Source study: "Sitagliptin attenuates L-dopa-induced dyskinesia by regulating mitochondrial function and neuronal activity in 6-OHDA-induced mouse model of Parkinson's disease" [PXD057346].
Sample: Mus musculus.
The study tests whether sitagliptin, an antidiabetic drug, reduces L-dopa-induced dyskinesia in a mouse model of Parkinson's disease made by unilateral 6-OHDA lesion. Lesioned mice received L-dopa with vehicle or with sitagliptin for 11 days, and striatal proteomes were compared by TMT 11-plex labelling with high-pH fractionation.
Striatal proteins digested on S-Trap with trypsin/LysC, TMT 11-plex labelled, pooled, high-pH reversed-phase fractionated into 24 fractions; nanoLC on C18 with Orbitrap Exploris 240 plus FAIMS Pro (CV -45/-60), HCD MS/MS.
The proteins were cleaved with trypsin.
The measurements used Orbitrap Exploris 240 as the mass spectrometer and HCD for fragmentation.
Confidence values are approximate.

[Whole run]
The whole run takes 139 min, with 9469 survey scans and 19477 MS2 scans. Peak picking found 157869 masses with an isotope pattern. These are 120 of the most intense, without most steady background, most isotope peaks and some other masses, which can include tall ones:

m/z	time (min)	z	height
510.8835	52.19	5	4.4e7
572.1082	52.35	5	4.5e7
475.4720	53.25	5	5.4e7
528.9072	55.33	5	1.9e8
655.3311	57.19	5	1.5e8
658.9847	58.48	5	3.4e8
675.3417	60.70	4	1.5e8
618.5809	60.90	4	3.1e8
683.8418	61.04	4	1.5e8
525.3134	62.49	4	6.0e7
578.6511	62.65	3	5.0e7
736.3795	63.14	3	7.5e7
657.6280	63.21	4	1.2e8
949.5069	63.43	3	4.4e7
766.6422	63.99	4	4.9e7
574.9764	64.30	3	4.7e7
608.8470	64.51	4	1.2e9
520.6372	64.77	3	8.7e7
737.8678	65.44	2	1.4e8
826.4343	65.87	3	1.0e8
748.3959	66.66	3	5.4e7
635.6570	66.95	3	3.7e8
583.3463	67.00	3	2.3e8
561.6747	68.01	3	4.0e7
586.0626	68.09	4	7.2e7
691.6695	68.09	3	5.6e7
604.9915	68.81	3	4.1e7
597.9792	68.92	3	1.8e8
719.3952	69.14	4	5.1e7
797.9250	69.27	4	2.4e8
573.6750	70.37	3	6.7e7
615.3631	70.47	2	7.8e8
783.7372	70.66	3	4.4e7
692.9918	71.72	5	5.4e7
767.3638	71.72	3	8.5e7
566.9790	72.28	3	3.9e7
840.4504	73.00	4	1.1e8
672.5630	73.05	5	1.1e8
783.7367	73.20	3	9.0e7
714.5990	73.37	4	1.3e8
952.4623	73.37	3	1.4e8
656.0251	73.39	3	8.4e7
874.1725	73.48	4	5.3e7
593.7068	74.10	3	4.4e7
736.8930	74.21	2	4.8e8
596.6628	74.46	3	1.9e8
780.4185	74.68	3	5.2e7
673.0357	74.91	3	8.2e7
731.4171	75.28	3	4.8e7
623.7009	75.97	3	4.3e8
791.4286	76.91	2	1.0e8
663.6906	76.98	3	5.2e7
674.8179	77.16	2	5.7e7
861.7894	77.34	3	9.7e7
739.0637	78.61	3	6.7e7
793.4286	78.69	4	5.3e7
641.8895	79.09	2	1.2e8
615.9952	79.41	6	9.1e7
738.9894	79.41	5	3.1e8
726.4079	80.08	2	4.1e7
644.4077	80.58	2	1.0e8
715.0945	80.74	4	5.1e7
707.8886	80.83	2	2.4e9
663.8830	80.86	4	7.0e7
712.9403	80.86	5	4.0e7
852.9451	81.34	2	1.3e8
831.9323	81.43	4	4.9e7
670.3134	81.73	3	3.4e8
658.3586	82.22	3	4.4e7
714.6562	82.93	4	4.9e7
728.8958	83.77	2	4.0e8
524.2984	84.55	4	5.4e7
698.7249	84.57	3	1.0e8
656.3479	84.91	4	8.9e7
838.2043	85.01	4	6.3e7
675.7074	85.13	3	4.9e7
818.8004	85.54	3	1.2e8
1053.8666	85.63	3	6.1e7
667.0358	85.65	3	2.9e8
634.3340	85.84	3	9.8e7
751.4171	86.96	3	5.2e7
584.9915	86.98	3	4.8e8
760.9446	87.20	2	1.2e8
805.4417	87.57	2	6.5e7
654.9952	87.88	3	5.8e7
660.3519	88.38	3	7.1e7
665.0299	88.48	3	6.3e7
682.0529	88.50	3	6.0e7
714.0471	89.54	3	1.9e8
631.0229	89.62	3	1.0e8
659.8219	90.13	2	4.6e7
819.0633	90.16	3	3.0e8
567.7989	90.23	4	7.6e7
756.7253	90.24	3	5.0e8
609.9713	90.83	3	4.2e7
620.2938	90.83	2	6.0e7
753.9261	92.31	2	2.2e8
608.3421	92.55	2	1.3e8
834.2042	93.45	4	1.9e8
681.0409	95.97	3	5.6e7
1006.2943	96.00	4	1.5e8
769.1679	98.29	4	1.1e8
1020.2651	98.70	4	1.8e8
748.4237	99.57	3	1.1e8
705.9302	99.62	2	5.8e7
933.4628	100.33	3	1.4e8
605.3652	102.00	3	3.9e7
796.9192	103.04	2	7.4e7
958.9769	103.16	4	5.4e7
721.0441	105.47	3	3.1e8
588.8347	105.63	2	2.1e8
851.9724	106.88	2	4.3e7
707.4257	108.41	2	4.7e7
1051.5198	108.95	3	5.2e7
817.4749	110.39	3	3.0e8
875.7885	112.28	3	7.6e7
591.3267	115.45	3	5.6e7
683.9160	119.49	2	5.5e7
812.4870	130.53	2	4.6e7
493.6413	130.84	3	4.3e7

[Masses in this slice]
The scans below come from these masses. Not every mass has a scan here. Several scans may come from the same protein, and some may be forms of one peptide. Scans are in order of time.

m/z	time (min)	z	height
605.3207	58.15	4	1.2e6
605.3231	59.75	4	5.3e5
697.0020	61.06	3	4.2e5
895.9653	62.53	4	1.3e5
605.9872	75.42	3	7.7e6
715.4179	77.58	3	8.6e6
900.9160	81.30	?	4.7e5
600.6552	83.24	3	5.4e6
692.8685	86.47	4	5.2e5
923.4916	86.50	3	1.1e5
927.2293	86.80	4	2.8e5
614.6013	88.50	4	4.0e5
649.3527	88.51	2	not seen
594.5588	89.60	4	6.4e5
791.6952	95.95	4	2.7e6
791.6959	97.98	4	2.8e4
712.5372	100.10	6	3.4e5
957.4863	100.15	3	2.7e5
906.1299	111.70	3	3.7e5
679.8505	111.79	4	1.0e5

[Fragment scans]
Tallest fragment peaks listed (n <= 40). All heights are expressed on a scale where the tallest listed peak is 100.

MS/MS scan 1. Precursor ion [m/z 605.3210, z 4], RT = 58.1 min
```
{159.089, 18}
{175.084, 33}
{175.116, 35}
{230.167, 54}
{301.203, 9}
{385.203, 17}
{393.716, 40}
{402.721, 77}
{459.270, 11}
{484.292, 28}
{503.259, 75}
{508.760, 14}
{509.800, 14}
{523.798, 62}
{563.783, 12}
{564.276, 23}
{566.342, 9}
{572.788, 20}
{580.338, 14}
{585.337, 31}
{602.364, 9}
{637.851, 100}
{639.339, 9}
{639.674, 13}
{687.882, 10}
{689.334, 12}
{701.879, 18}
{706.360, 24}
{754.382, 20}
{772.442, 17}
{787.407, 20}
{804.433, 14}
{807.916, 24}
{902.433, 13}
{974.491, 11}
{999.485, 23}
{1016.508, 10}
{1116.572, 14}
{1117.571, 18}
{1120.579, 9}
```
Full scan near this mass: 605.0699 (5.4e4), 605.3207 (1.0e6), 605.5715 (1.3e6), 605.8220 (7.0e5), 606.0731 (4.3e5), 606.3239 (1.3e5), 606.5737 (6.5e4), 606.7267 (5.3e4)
Ion assignments: {"159.089": "immonium W", "175.116": "y1", "230.167": "tag ion", "301.203": "b1", "393.716": "y6-H2O++", "402.721": "y6++", "484.292": "y4-NH3", "503.259": "b3", "508.760": "y8++", "523.798": "b5++", "563.783": "y9-H2O++", "564.276": "y9-NH3++", "572.788": "y9++", "580.338": "b6++", "585.337": "y5-NH3", "602.364": "y5", "637.851": "b7++", "639.339": "y13+++", "639.674": "y13+++ isotope", "689.334": "b4", "701.879": "b8++", "772.442": "int DWK[TMT6plex]L", "787.407": "y6-NH3", "804.433": "y6", "807.916": "b10++", "902.433": "y7-NH3", "999.485": "y8-NH3", "1016.508": "y8"}
Proposed sequence: [TMT6plex]-ASDWK[TMT6plex]LDQPDW[Oxidation]TGRLR
Confidence in the match: fairly confident
Also possible: none close
Protein: Adaptin ear-binding coat-associated protein 1 (Necap1, Q9CR95)

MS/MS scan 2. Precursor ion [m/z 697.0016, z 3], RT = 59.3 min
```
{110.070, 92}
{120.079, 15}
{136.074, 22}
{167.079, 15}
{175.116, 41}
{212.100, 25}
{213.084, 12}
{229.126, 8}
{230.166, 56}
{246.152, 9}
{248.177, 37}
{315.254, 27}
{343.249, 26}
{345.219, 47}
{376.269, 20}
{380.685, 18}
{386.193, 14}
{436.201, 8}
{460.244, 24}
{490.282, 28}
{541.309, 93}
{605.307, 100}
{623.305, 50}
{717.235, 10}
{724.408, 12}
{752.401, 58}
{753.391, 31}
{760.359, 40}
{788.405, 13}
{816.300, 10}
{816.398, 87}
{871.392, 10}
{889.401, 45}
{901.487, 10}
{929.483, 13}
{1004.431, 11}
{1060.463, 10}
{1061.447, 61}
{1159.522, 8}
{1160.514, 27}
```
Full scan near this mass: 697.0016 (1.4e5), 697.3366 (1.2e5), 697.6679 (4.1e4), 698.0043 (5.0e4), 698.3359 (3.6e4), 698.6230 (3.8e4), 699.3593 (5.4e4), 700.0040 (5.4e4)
Ion assignments: -
Proposed sequence: unidentified

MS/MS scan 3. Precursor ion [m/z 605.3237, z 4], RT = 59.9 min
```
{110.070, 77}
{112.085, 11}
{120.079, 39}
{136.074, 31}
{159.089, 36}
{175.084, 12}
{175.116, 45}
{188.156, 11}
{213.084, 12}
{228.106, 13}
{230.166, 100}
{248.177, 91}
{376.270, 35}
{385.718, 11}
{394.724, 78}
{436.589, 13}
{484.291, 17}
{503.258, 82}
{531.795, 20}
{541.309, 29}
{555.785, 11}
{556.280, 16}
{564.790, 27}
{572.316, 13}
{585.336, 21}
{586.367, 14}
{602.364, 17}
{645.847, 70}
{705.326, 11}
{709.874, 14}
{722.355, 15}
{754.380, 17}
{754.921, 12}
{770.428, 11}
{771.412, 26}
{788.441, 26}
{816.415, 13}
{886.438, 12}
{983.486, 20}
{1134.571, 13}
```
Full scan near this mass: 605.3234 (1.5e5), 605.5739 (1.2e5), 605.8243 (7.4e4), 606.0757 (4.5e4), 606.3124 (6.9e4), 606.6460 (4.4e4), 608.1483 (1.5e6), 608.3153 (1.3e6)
Ion assignments: {"112.085": "immonium R-NH3", "159.089": "immonium W", "175.116": "y1", "213.084": "int PD", "230.166": "tag ion", "385.718": "y6-H2O++", "394.724": "y6++", "484.291": "y4-NH3", "503.258": "b3", "531.795": "b5++", "555.785": "y9-H2O++", "556.280": "y9-NH3++", "564.790": "y9++", "585.336": "y5-NH3", "586.367": "int K[TMT6plex]LD", "602.364": "y5", "645.847": "b7++", "705.326": "b4", "709.874": "b8++", "770.428": "y6-H2O", "771.412": "y6-NH3", "788.441": "y6", "886.438": "y7-NH3", "983.486": "y8-NH3"}
Proposed sequence: [TMT6plex]-ASDW[Oxidation]K[TMT6plex]LDQPDWTGRLR
Confidence in the match: tentative
Also possible: none close
Protein: Adaptin ear-binding coat-associated protein 1 (Necap1, Q9CR95), if the peptide is right

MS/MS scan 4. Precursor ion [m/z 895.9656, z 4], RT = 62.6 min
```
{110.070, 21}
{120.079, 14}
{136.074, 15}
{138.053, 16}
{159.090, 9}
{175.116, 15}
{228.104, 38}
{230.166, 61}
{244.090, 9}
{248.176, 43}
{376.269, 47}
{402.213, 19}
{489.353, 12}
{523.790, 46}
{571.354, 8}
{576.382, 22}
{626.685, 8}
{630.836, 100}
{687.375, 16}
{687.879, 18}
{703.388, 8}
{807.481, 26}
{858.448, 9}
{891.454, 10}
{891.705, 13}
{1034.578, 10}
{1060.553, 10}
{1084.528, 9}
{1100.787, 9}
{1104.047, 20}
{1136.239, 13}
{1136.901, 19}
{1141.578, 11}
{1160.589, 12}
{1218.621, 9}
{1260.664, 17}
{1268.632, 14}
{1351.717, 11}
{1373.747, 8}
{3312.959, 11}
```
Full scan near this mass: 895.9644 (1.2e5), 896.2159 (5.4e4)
Ion assignments: {"230.166": "tag ion", "244.090": "int EN", "376.269": "y1", "402.213": "b2", "489.353": "y2", "523.790": "b6++", "576.382": "y3", "630.836": "b8++", "687.375": "b9++", "687.879": "b9++ isotope", "891.454": "p-NH3++++", "891.705": "p-NH3++++ isotope", "1034.578": "y7", "1104.047": "y15++", "1160.589": "y16++", "1260.664": "b8", "1373.747": "b9"}
Proposed sequence: [TMT6plex]-GDTAK[TMT6plex]DVDLPAENC[Carbamidomethyl]EK[TMT6plex]DEESLSLK[TMT6plex] with an M+1 precursor
Confidence in the match: fairly confident
Also possible: none close
Protein: Multiple PDZ domain protein (Mpdz, Q8VBX6)

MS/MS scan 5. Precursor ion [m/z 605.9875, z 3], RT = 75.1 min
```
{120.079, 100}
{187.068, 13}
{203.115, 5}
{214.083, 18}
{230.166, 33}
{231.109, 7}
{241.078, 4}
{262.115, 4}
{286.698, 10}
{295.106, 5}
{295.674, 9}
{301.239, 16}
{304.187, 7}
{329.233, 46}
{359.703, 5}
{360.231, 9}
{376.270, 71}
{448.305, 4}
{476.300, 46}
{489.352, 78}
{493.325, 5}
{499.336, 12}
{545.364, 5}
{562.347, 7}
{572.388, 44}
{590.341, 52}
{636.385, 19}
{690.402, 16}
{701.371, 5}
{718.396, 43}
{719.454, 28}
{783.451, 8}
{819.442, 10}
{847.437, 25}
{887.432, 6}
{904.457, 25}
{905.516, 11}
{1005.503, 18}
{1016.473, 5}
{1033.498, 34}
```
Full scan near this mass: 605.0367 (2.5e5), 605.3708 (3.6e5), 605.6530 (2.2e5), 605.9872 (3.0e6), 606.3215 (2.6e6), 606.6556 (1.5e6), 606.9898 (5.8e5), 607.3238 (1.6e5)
Ion assignments: {"120.079": "immonium F", "187.068": "int EG", "230.166": "tag ion", "262.115": "int FN", "295.106": "int FM[Oxidation]", "301.239": "a1", "329.233": "b1", "376.270": "y1", "448.305": "a2", "476.300": "b2", "489.352": "y2", "562.347": "a3", "572.388": "y3-CH4SO", "590.341": "b3", "636.385": "y3", "690.402": "a4", "701.371": "b4-NH3", "718.396": "b4", "719.454": "y4-CH4SO", "783.451": "y4", "819.442": "a5", "847.437": "b5", "887.432": "b6-NH3", "904.457": "b6", "905.516": "y6-CH4SO", "1005.503": "a7", "1016.473": "b7-NH3", "1033.498": "b7"}
Proposed sequence: [TMT6plex]-VFNQEGEFM[Oxidation]LK[TMT6plex]
Confidence in the match: confident
Also possible: none close
Protein: Tripartite motif-containing protein 2 (Trim2, Q9ESN6)

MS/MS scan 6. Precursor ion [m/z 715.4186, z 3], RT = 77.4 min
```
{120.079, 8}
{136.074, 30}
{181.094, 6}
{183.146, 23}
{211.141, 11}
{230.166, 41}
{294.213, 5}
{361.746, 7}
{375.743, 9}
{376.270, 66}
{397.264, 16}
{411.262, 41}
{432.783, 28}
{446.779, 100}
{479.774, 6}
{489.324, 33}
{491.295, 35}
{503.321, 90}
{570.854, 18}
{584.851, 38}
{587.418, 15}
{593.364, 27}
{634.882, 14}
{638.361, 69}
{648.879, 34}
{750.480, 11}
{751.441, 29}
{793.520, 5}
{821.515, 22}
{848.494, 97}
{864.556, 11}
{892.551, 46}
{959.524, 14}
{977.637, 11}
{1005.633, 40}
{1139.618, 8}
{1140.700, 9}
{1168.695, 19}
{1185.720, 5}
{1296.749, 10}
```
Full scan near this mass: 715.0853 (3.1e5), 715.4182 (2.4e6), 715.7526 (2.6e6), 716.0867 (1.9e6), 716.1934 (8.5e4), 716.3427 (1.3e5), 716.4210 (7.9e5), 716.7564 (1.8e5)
Ion assignments: {"120.079": "immonium F", "136.074": "immonium Y", "183.146": "int PL-CO", "211.141": "int PL", "230.166": "tag ion", "294.213": "b1++", "375.743": "b2++", "376.270": "y1", "411.262": "b3++", "446.779": "b4++", "479.774": "y6-H2O++", "491.295": "y2", "503.321": "b5++", "584.851": "b6++", "587.418": "b1", "638.361": "y3", "648.879": "b7++", "750.480": "b2", "751.441": "y4", "793.520": "a3", "821.515": "b3", "848.494": "y5", "864.556": "a4", "892.551": "b4", "959.524": "y6-NH3", "977.637": "a5", "1005.633": "b5", "1139.618": "y7", "1140.700": "a6", "1168.695": "b6", "1296.749": "b7"}
Proposed sequence: [TMT6plex]-K[TMT6plex]YAALYQPLFDK[TMT6plex]
Confidence in the match: confident
Also possible: none close
Protein: Nucleosome assembly protein 1-like 4 (Nap1l4, Q78ZA7)

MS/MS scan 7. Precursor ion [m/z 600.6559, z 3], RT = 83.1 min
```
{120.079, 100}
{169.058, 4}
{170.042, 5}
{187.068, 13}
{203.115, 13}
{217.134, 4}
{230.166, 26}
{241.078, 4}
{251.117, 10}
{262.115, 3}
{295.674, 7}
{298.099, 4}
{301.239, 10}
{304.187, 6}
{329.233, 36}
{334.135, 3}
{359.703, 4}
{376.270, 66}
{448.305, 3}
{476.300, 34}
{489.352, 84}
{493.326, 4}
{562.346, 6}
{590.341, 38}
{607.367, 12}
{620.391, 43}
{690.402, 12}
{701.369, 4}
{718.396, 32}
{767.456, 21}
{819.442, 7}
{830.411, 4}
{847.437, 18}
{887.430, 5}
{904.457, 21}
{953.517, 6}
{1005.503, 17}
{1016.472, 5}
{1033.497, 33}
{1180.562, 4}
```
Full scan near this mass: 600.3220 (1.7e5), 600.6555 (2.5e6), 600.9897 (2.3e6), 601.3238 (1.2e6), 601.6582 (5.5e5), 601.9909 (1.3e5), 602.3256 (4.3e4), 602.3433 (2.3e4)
Relative to scan 5, this peptide measures about 15.99 Da lighter. The peaks in common include scan 5's b2, b3, b4, b5, b6, b7, y1 and y2. Moved by the same mass: scan 5's y3 to 620.391, y4 to 767.456.
Ion assignments: {"120.079": "immonium F", "169.058": "int EG-H2O", "187.068": "int EG", "230.166": "tag ion", "262.115": "int FN", "301.239": "a1", "329.233": "b1", "334.135": "int GEF", "376.270": "y1", "448.305": "a2", "476.300": "b2", "489.352": "y2", "562.346": "a3", "590.341": "b3", "620.391": "y3", "690.402": "a4", "701.369": "b4-NH3", "718.396": "b4", "767.456": "y4", "819.442": "a5", "830.411": "b5-NH3", "847.437": "b5", "887.430": "b6-NH3", "904.457": "b6", "953.517": "y6", "1005.503": "a7", "1016.472": "b7-NH3", "1033.497": "b7", "1180.562": "b8"}
Proposed sequence: [TMT6plex]-VFNQEGEFMLK[TMT6plex]
Confidence in the match: confident
Also possible: none close
Protein: Tripartite motif-containing protein 2 (Trim2, Q9ESN6)

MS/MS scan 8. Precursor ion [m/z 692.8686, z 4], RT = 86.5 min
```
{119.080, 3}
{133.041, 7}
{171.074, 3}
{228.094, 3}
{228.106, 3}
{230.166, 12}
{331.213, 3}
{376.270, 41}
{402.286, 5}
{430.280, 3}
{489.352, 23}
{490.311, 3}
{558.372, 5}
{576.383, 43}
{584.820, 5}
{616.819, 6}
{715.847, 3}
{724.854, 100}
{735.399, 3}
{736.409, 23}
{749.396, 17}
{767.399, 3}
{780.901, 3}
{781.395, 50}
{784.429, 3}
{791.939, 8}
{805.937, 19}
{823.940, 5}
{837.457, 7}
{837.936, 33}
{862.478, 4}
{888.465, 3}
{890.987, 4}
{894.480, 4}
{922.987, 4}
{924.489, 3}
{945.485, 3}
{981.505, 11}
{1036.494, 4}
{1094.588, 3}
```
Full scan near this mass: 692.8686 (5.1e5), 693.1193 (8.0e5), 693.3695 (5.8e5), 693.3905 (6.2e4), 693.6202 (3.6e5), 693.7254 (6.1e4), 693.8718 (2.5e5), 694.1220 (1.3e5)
Ion assignments: {"133.041": "immonium C(cam)", "230.166": "tag ion", "331.213": "b1", "376.270": "y1", "402.286": "a2", "430.280": "b2", "489.352": "y2", "558.372": "y3-H2O", "576.383": "y3", "616.819": "b9++", "715.847": "b11-H2O++", "724.854": "b11++", "736.409": "y4", "781.395": "b12++", "784.429": "b6-CH4SO", "837.457": "y5", "837.936": "b13++", "894.480": "b14++", "922.987": "b15++", "924.489": "y6", "981.505": "y7", "1094.588": "y8"}
Proposed sequence: [TMT6plex]-TVM[Oxidation]VGDRLDTDILLGSTC[Carbamidomethyl]SLK[TMT6plex]
Confidence in the match: confident
Also possible: none close
Protein: Glycerol-3-phosphate phosphatase (Pgp, Q8CHP8)

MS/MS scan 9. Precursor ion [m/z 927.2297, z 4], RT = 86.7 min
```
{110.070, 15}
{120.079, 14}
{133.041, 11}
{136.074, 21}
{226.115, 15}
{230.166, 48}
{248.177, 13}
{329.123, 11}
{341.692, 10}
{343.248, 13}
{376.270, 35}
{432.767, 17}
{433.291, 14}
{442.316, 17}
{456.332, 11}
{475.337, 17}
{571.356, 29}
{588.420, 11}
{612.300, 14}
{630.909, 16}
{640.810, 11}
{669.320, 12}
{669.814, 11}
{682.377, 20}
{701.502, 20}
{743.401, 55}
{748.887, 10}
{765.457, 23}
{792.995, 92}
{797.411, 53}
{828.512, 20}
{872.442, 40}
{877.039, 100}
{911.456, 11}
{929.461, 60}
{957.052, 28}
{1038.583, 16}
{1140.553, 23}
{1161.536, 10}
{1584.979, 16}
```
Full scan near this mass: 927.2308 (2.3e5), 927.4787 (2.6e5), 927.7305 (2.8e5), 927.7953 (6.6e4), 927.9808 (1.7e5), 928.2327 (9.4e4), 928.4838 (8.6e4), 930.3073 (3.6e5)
Ion assignments: {"133.041": "immonium C(cam)", "136.074": "immonium Y", "226.115": "int PQ", "230.166": "tag ion", "329.123": "int C[Carbamidomethyl]PA", "343.248": "b1", "376.270": "y1", "456.332": "b2", "475.337": "y2", "571.356": "b3", "588.420": "y3", "630.909": "y7++", "701.502": "y4", "743.401": "b5", "792.995": "y10++", "828.512": "y11++", "872.442": "b6", "877.039": "y12++", "911.456": "b7-H2O", "929.461": "b7", "957.052": "y13++", "1038.583": "y14++", "1140.553": "b9", "1584.979": "y10"}
Proposed sequence: [TMT6plex]-LLDGDEGPNTGGM[Oxidation]GAYC[Carbamidomethyl]PAPQVSK[TMT6plex]DLLVK[TMT6plex]
Confidence in the match: confident
Also possible: none close
Protein: Trifunctional purine biosynthetic protein adenosine-3 (Gart, Q64737)

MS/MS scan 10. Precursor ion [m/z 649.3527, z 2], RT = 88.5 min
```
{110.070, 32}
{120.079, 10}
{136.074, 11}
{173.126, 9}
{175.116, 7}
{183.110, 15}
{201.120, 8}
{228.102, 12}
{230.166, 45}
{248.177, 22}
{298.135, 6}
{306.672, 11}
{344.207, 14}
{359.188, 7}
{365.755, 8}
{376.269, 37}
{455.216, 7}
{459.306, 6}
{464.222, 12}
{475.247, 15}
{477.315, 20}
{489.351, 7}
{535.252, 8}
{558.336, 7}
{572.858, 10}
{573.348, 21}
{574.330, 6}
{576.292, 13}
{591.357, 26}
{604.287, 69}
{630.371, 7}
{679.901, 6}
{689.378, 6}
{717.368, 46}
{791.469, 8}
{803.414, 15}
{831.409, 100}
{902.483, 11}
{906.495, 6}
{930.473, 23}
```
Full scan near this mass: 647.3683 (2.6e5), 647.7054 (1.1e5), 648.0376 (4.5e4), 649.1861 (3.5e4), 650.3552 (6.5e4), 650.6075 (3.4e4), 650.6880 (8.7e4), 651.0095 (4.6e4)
Ion assignments: -
Proposed sequence: unidentified

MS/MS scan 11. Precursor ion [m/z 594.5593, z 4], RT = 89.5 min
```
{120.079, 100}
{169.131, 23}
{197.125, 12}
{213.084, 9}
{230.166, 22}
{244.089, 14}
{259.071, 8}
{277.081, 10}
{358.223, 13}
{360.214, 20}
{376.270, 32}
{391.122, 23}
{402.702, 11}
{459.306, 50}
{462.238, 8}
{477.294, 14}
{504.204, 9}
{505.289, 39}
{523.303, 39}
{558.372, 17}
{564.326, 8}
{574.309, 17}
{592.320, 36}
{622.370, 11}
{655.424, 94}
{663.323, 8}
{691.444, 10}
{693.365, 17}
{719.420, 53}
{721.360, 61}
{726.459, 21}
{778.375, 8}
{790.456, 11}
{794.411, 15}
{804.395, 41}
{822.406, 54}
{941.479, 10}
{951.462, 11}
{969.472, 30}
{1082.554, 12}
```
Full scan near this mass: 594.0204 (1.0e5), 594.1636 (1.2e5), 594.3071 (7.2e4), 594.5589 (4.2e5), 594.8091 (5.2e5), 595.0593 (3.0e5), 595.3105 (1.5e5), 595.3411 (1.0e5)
Ion assignments: {"120.079": "immonium F", "169.131": "int PV-CO", "197.125": "int PV", "230.166": "tag ion", "244.089": "int NE", "259.071": "int EM[Oxidation]-H2O", "277.081": "int EM[Oxidation]", "358.223": "b2", "360.214": "y4++", "376.270": "y1", "391.122": "int NEM[Oxidation]", "459.306": "y2-CH4SO", "477.294": "a3", "504.204": "int LNEM[Oxidation]", "505.289": "b3", "523.303": "y2", "558.372": "y3-CH4SO", "564.326": "a4", "574.309": "b4-H2O", "592.320": "b4", "622.370": "y3", "655.424": "y4-CH4SO", "693.365": "a5", "719.420": "y4", "721.360": "b5", "726.459": "y5-CH4SO", "790.456": "y5", "794.411": "a6", "804.395": "b6-H2O", "822.406": "b6", "941.479": "a7", "951.462": "b7-H2O", "969.472": "b7", "1082.554": "b8"}
Proposed sequence: [TMT6plex]-AGFSETFLNEM[Oxidation]IAPVM[Oxidation]K[TMT6plex]
Confidence in the match: confident
Also possible: none close
Protein: Prenylcysteine oxidase 1 (Pcyox1, Q9CQF9)

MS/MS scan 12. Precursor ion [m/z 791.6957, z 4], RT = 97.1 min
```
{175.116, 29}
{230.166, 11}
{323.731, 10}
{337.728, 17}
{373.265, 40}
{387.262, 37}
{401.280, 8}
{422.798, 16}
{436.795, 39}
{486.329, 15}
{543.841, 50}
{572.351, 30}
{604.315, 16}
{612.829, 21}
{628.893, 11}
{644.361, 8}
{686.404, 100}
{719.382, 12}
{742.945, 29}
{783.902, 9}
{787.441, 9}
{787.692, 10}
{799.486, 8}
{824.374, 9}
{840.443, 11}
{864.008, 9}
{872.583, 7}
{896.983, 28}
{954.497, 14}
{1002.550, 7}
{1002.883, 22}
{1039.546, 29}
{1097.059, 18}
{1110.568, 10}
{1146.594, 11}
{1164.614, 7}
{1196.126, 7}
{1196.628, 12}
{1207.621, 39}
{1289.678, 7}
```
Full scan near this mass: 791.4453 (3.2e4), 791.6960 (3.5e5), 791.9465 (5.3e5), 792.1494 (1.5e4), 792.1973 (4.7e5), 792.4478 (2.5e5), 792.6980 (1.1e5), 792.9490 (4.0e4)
Ion assignments: {"175.116": "y1", "230.166": "tag ion", "337.728": "b2++", "387.262": "b3++", "401.280": "y3", "436.795": "b4++", "486.329": "b5++", "543.841": "b6++", "572.351": "b7++", "604.315": "y10-NH3++", "612.829": "y10++", "628.893": "b8++", "644.361": "y5", "686.404": "b9++", "719.382": "y12++", "742.945": "b10++", "783.902": "y13++", "787.441": "p-NH3++++", "787.692": "p-NH3++++ isotope", "799.486": "b11++", "840.443": "y14++", "864.008": "b12++", "872.583": "b4", "896.983": "y15++", "954.497": "y16++", "1039.546": "y18++", "1097.059": "y19++", "1110.568": "y9-NH3", "1146.594": "y20++", "1196.126": "y21++", "1196.628": "y21++ isotope", "1207.621": "y10-NH3"}
Proposed sequence: [TMT6plex]-K[TMT6plex]SVVVN[Deamidated]GIDLLENVPPRTENELLR
Confidence in the match: confident
Also possible: none close
Protein: Coronin-2B (Coro2b, Q8BH44)

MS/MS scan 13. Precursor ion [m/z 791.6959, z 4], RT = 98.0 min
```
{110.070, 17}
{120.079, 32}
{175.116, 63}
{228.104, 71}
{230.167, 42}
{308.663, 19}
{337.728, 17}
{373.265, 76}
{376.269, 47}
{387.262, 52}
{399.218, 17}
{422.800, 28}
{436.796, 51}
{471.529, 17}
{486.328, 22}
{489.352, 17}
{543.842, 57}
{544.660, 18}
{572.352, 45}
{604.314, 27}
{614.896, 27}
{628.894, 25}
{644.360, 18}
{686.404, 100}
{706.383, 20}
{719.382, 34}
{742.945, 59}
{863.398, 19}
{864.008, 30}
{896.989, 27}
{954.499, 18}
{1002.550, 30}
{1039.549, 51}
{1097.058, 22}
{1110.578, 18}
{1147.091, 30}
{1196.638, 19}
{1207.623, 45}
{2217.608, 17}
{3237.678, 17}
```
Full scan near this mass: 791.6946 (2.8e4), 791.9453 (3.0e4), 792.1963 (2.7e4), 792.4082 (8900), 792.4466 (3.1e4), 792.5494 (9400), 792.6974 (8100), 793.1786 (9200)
The same precursor as scan 12. The peaks in common include that scan's b12++, y1, y5, y12++, y15++, y16++, y18++ and y19++.
Ion assignments: {"175.116": "y1", "230.167": "tag ion", "337.728": "b2++", "387.262": "b3++", "399.218": "int GIDL", "436.796": "b4++", "486.328": "b5++", "543.842": "b6++", "572.352": "b7++", "604.314": "y10-NH3++", "628.894": "b8++", "644.360": "y5", "686.404": "b9++", "719.382": "y12++", "742.945": "b10++", "864.008": "b12++", "896.989": "y15++", "954.499": "y16++", "1039.549": "y18++", "1097.058": "y19++", "1110.578": "y9-NH3", "1207.623": "y10-NH3"}
Proposed sequence: [TMT6plex]-K[TMT6plex]SVVVN[Deamidated]GIDLLENVPPRTENELLR
Confidence in the match: confident
Also possible: none close
Protein: Coronin-2B (Coro2b, Q8BH44)

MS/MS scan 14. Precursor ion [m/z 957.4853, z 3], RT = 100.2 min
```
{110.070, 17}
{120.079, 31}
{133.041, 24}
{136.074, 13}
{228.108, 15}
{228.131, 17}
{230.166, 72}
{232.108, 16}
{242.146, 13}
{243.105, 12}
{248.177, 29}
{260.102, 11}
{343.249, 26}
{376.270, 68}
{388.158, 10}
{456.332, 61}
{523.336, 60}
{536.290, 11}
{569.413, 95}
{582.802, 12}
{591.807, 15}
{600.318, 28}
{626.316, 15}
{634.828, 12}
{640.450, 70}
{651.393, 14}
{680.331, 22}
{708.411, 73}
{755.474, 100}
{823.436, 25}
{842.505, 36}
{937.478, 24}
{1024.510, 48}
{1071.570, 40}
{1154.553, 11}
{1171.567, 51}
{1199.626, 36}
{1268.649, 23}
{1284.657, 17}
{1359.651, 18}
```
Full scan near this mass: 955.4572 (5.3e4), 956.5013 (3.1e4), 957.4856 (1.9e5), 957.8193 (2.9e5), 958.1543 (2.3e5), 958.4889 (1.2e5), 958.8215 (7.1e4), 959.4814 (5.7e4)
Ion assignments: {"120.079": "immonium F", "133.041": "immonium C(cam)", "228.131": "int VQ", "230.166": "tag ion", "232.108": "int C[Carbamidomethyl]V-CO", "242.146": "int QI", "260.102": "int C[Carbamidomethyl]V", "343.249": "b1", "376.270": "y1", "388.158": "int QC[Carbamidomethyl]V", "456.332": "b2", "523.336": "y2", "569.413": "b3", "640.450": "b4", "651.393": "y3", "708.411": "y4", "755.474": "b5", "823.436": "y5", "842.505": "b6", "937.478": "y6", "1024.510": "y7", "1071.570": "b8", "1154.553": "y8-NH3", "1171.567": "y8", "1199.626": "b9", "1284.657": "y9", "1359.651": "b10"}
Proposed sequence: [TMT6plex]-ILIADSNN[Deamidated]QC[Carbamidomethyl]VQIFSNDGQFK[TMT6plex]
Confidence in the match: leaning
Also possible: [TMT6plex]-ILIADSN[Deamidated]NQC[Carbamidomethyl]VQIFSNDGQFK[TMT6plex] (doubtful)
Protein: Tripartite motif-containing protein 2 (Trim2, Q9ESN6)

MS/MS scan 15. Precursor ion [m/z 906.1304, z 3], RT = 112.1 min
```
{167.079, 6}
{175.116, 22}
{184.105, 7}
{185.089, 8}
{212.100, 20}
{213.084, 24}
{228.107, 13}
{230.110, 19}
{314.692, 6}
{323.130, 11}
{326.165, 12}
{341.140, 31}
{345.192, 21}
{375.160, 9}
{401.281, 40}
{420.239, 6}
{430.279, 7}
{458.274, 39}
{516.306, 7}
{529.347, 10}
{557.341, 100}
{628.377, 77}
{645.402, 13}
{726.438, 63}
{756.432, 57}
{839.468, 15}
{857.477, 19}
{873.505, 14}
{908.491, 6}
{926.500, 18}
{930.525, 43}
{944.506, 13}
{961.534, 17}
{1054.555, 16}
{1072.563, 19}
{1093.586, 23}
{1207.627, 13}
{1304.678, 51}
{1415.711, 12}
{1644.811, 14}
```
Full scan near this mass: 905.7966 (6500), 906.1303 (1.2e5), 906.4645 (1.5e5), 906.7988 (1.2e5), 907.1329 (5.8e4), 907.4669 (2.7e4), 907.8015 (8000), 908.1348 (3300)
Ion assignments: {"175.116": "y1", "184.105": "int PN-CO", "185.089": "int PD-CO", "212.100": "int PN", "213.084": "int PD", "230.110": "int QT", "326.165": "int PLD", "341.140": "int QPD", "345.192": "b1", "375.160": "int PNY", "401.281": "y3", "430.279": "a2", "458.274": "b2", "516.306": "y4", "529.347": "a3", "557.341": "b3", "628.377": "b4", "726.438": "y6", "756.432": "b5", "839.468": "b6-H2O", "857.477": "b6", "873.505": "y7", "926.500": "b7-H2O", "930.525": "y8", "944.506": "b7", "1054.555": "b8-H2O", "1072.563": "b8", "1093.586": "y9", "1207.627": "y10", "1304.678": "y11", "1415.711": "y12-NH3", "1644.811": "y14"}
Proposed sequence: [TMT6plex]-DLVAQTSQPDQPNYGFPLDLLR
Confidence in the match: confident
Also possible: none close
Protein: Protein FAM91A1 (Fam91a1, Q3UVG3)

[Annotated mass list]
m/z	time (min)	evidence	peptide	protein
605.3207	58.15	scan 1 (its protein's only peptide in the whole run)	[TMT6plex]-ASDWK[TMT6plex]LDQPDW[Oxidation]TGRLR	Necap1 (rests on one peptide)
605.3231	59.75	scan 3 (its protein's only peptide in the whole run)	[TMT6plex]-ASDW[Oxidation]K[TMT6plex]LDQPDWTGRLR (only a guess)	Necap1, if the peptide is right (rests on one peptide)
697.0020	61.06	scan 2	no label	-
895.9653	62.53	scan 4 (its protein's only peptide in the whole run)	[TMT6plex]-GDTAK[TMT6plex]DVDLPAENC[Carbamidomethyl]EK[TMT6plex]DEESLSLK[TMT6plex] with an M+1 precursor	Mpdz (rests on one peptide)
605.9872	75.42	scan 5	[TMT6plex]-VFNQEGEFM[Oxidation]LK[TMT6plex]	Trim2
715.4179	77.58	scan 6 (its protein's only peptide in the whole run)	[TMT6plex]-K[TMT6plex]YAALYQPLFDK[TMT6plex]	Nap1l4 (rests on one peptide)
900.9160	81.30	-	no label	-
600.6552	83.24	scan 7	[TMT6plex]-VFNQEGEFMLK[TMT6plex]	Trim2
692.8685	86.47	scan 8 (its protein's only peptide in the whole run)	[TMT6plex]-TVM[Oxidation]VGDRLDTDILLGSTC[Carbamidomethyl]SLK[TMT6plex]	Pgp (rests on one peptide)
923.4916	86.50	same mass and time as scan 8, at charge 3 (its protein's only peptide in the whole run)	[TMT6plex]-TVM[Oxidation]VGDRLDTDILLGSTC[Carbamidomethyl]SLK[TMT6plex]	Pgp (rests on one peptide)
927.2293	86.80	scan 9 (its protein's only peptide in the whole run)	[TMT6plex]-LLDGDEGPNTGGM[Oxidation]GAYC[Carbamidomethyl]PAPQVSK[TMT6plex]DLLVK[TMT6plex]	Gart (rests on one peptide)
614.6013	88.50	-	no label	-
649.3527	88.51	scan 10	no label	-
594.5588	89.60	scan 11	[TMT6plex]-AGFSETFLNEM[Oxidation]IAPVM[Oxidation]K[TMT6plex]	Pcyox1
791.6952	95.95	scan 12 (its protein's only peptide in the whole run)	[TMT6plex]-K[TMT6plex]SVVVN[Deamidated]GIDLLENVPPRTENELLR	Coro2b (rests on one peptide)
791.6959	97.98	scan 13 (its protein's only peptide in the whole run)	[TMT6plex]-K[TMT6plex]SVVVN[Deamidated]GIDLLENVPPRTENELLR	Coro2b (rests on one peptide)
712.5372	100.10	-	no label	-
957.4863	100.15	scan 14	[TMT6plex]-ILIADSNN[Deamidated]QC[Carbamidomethyl]VQIFSNDGQFK[TMT6plex] (site uncertain)	Trim2
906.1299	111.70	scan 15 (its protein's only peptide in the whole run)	[TMT6plex]-DLVAQTSQPDQPNYGFPLDLLR	Fam91a1 (rests on one peptide)
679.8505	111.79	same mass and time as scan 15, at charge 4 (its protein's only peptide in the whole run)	[TMT6plex]-DLVAQTSQPDQPNYGFPLDLLR	Fam91a1 (rests on one peptide)

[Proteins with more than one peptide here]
- Scans 5, 7 and 14: 2 peptides of Tripartite motif-containing protein 2 (Trim2, Q9ESN6). These scans cover residues 500-520 and 648-658 of its 744 residues.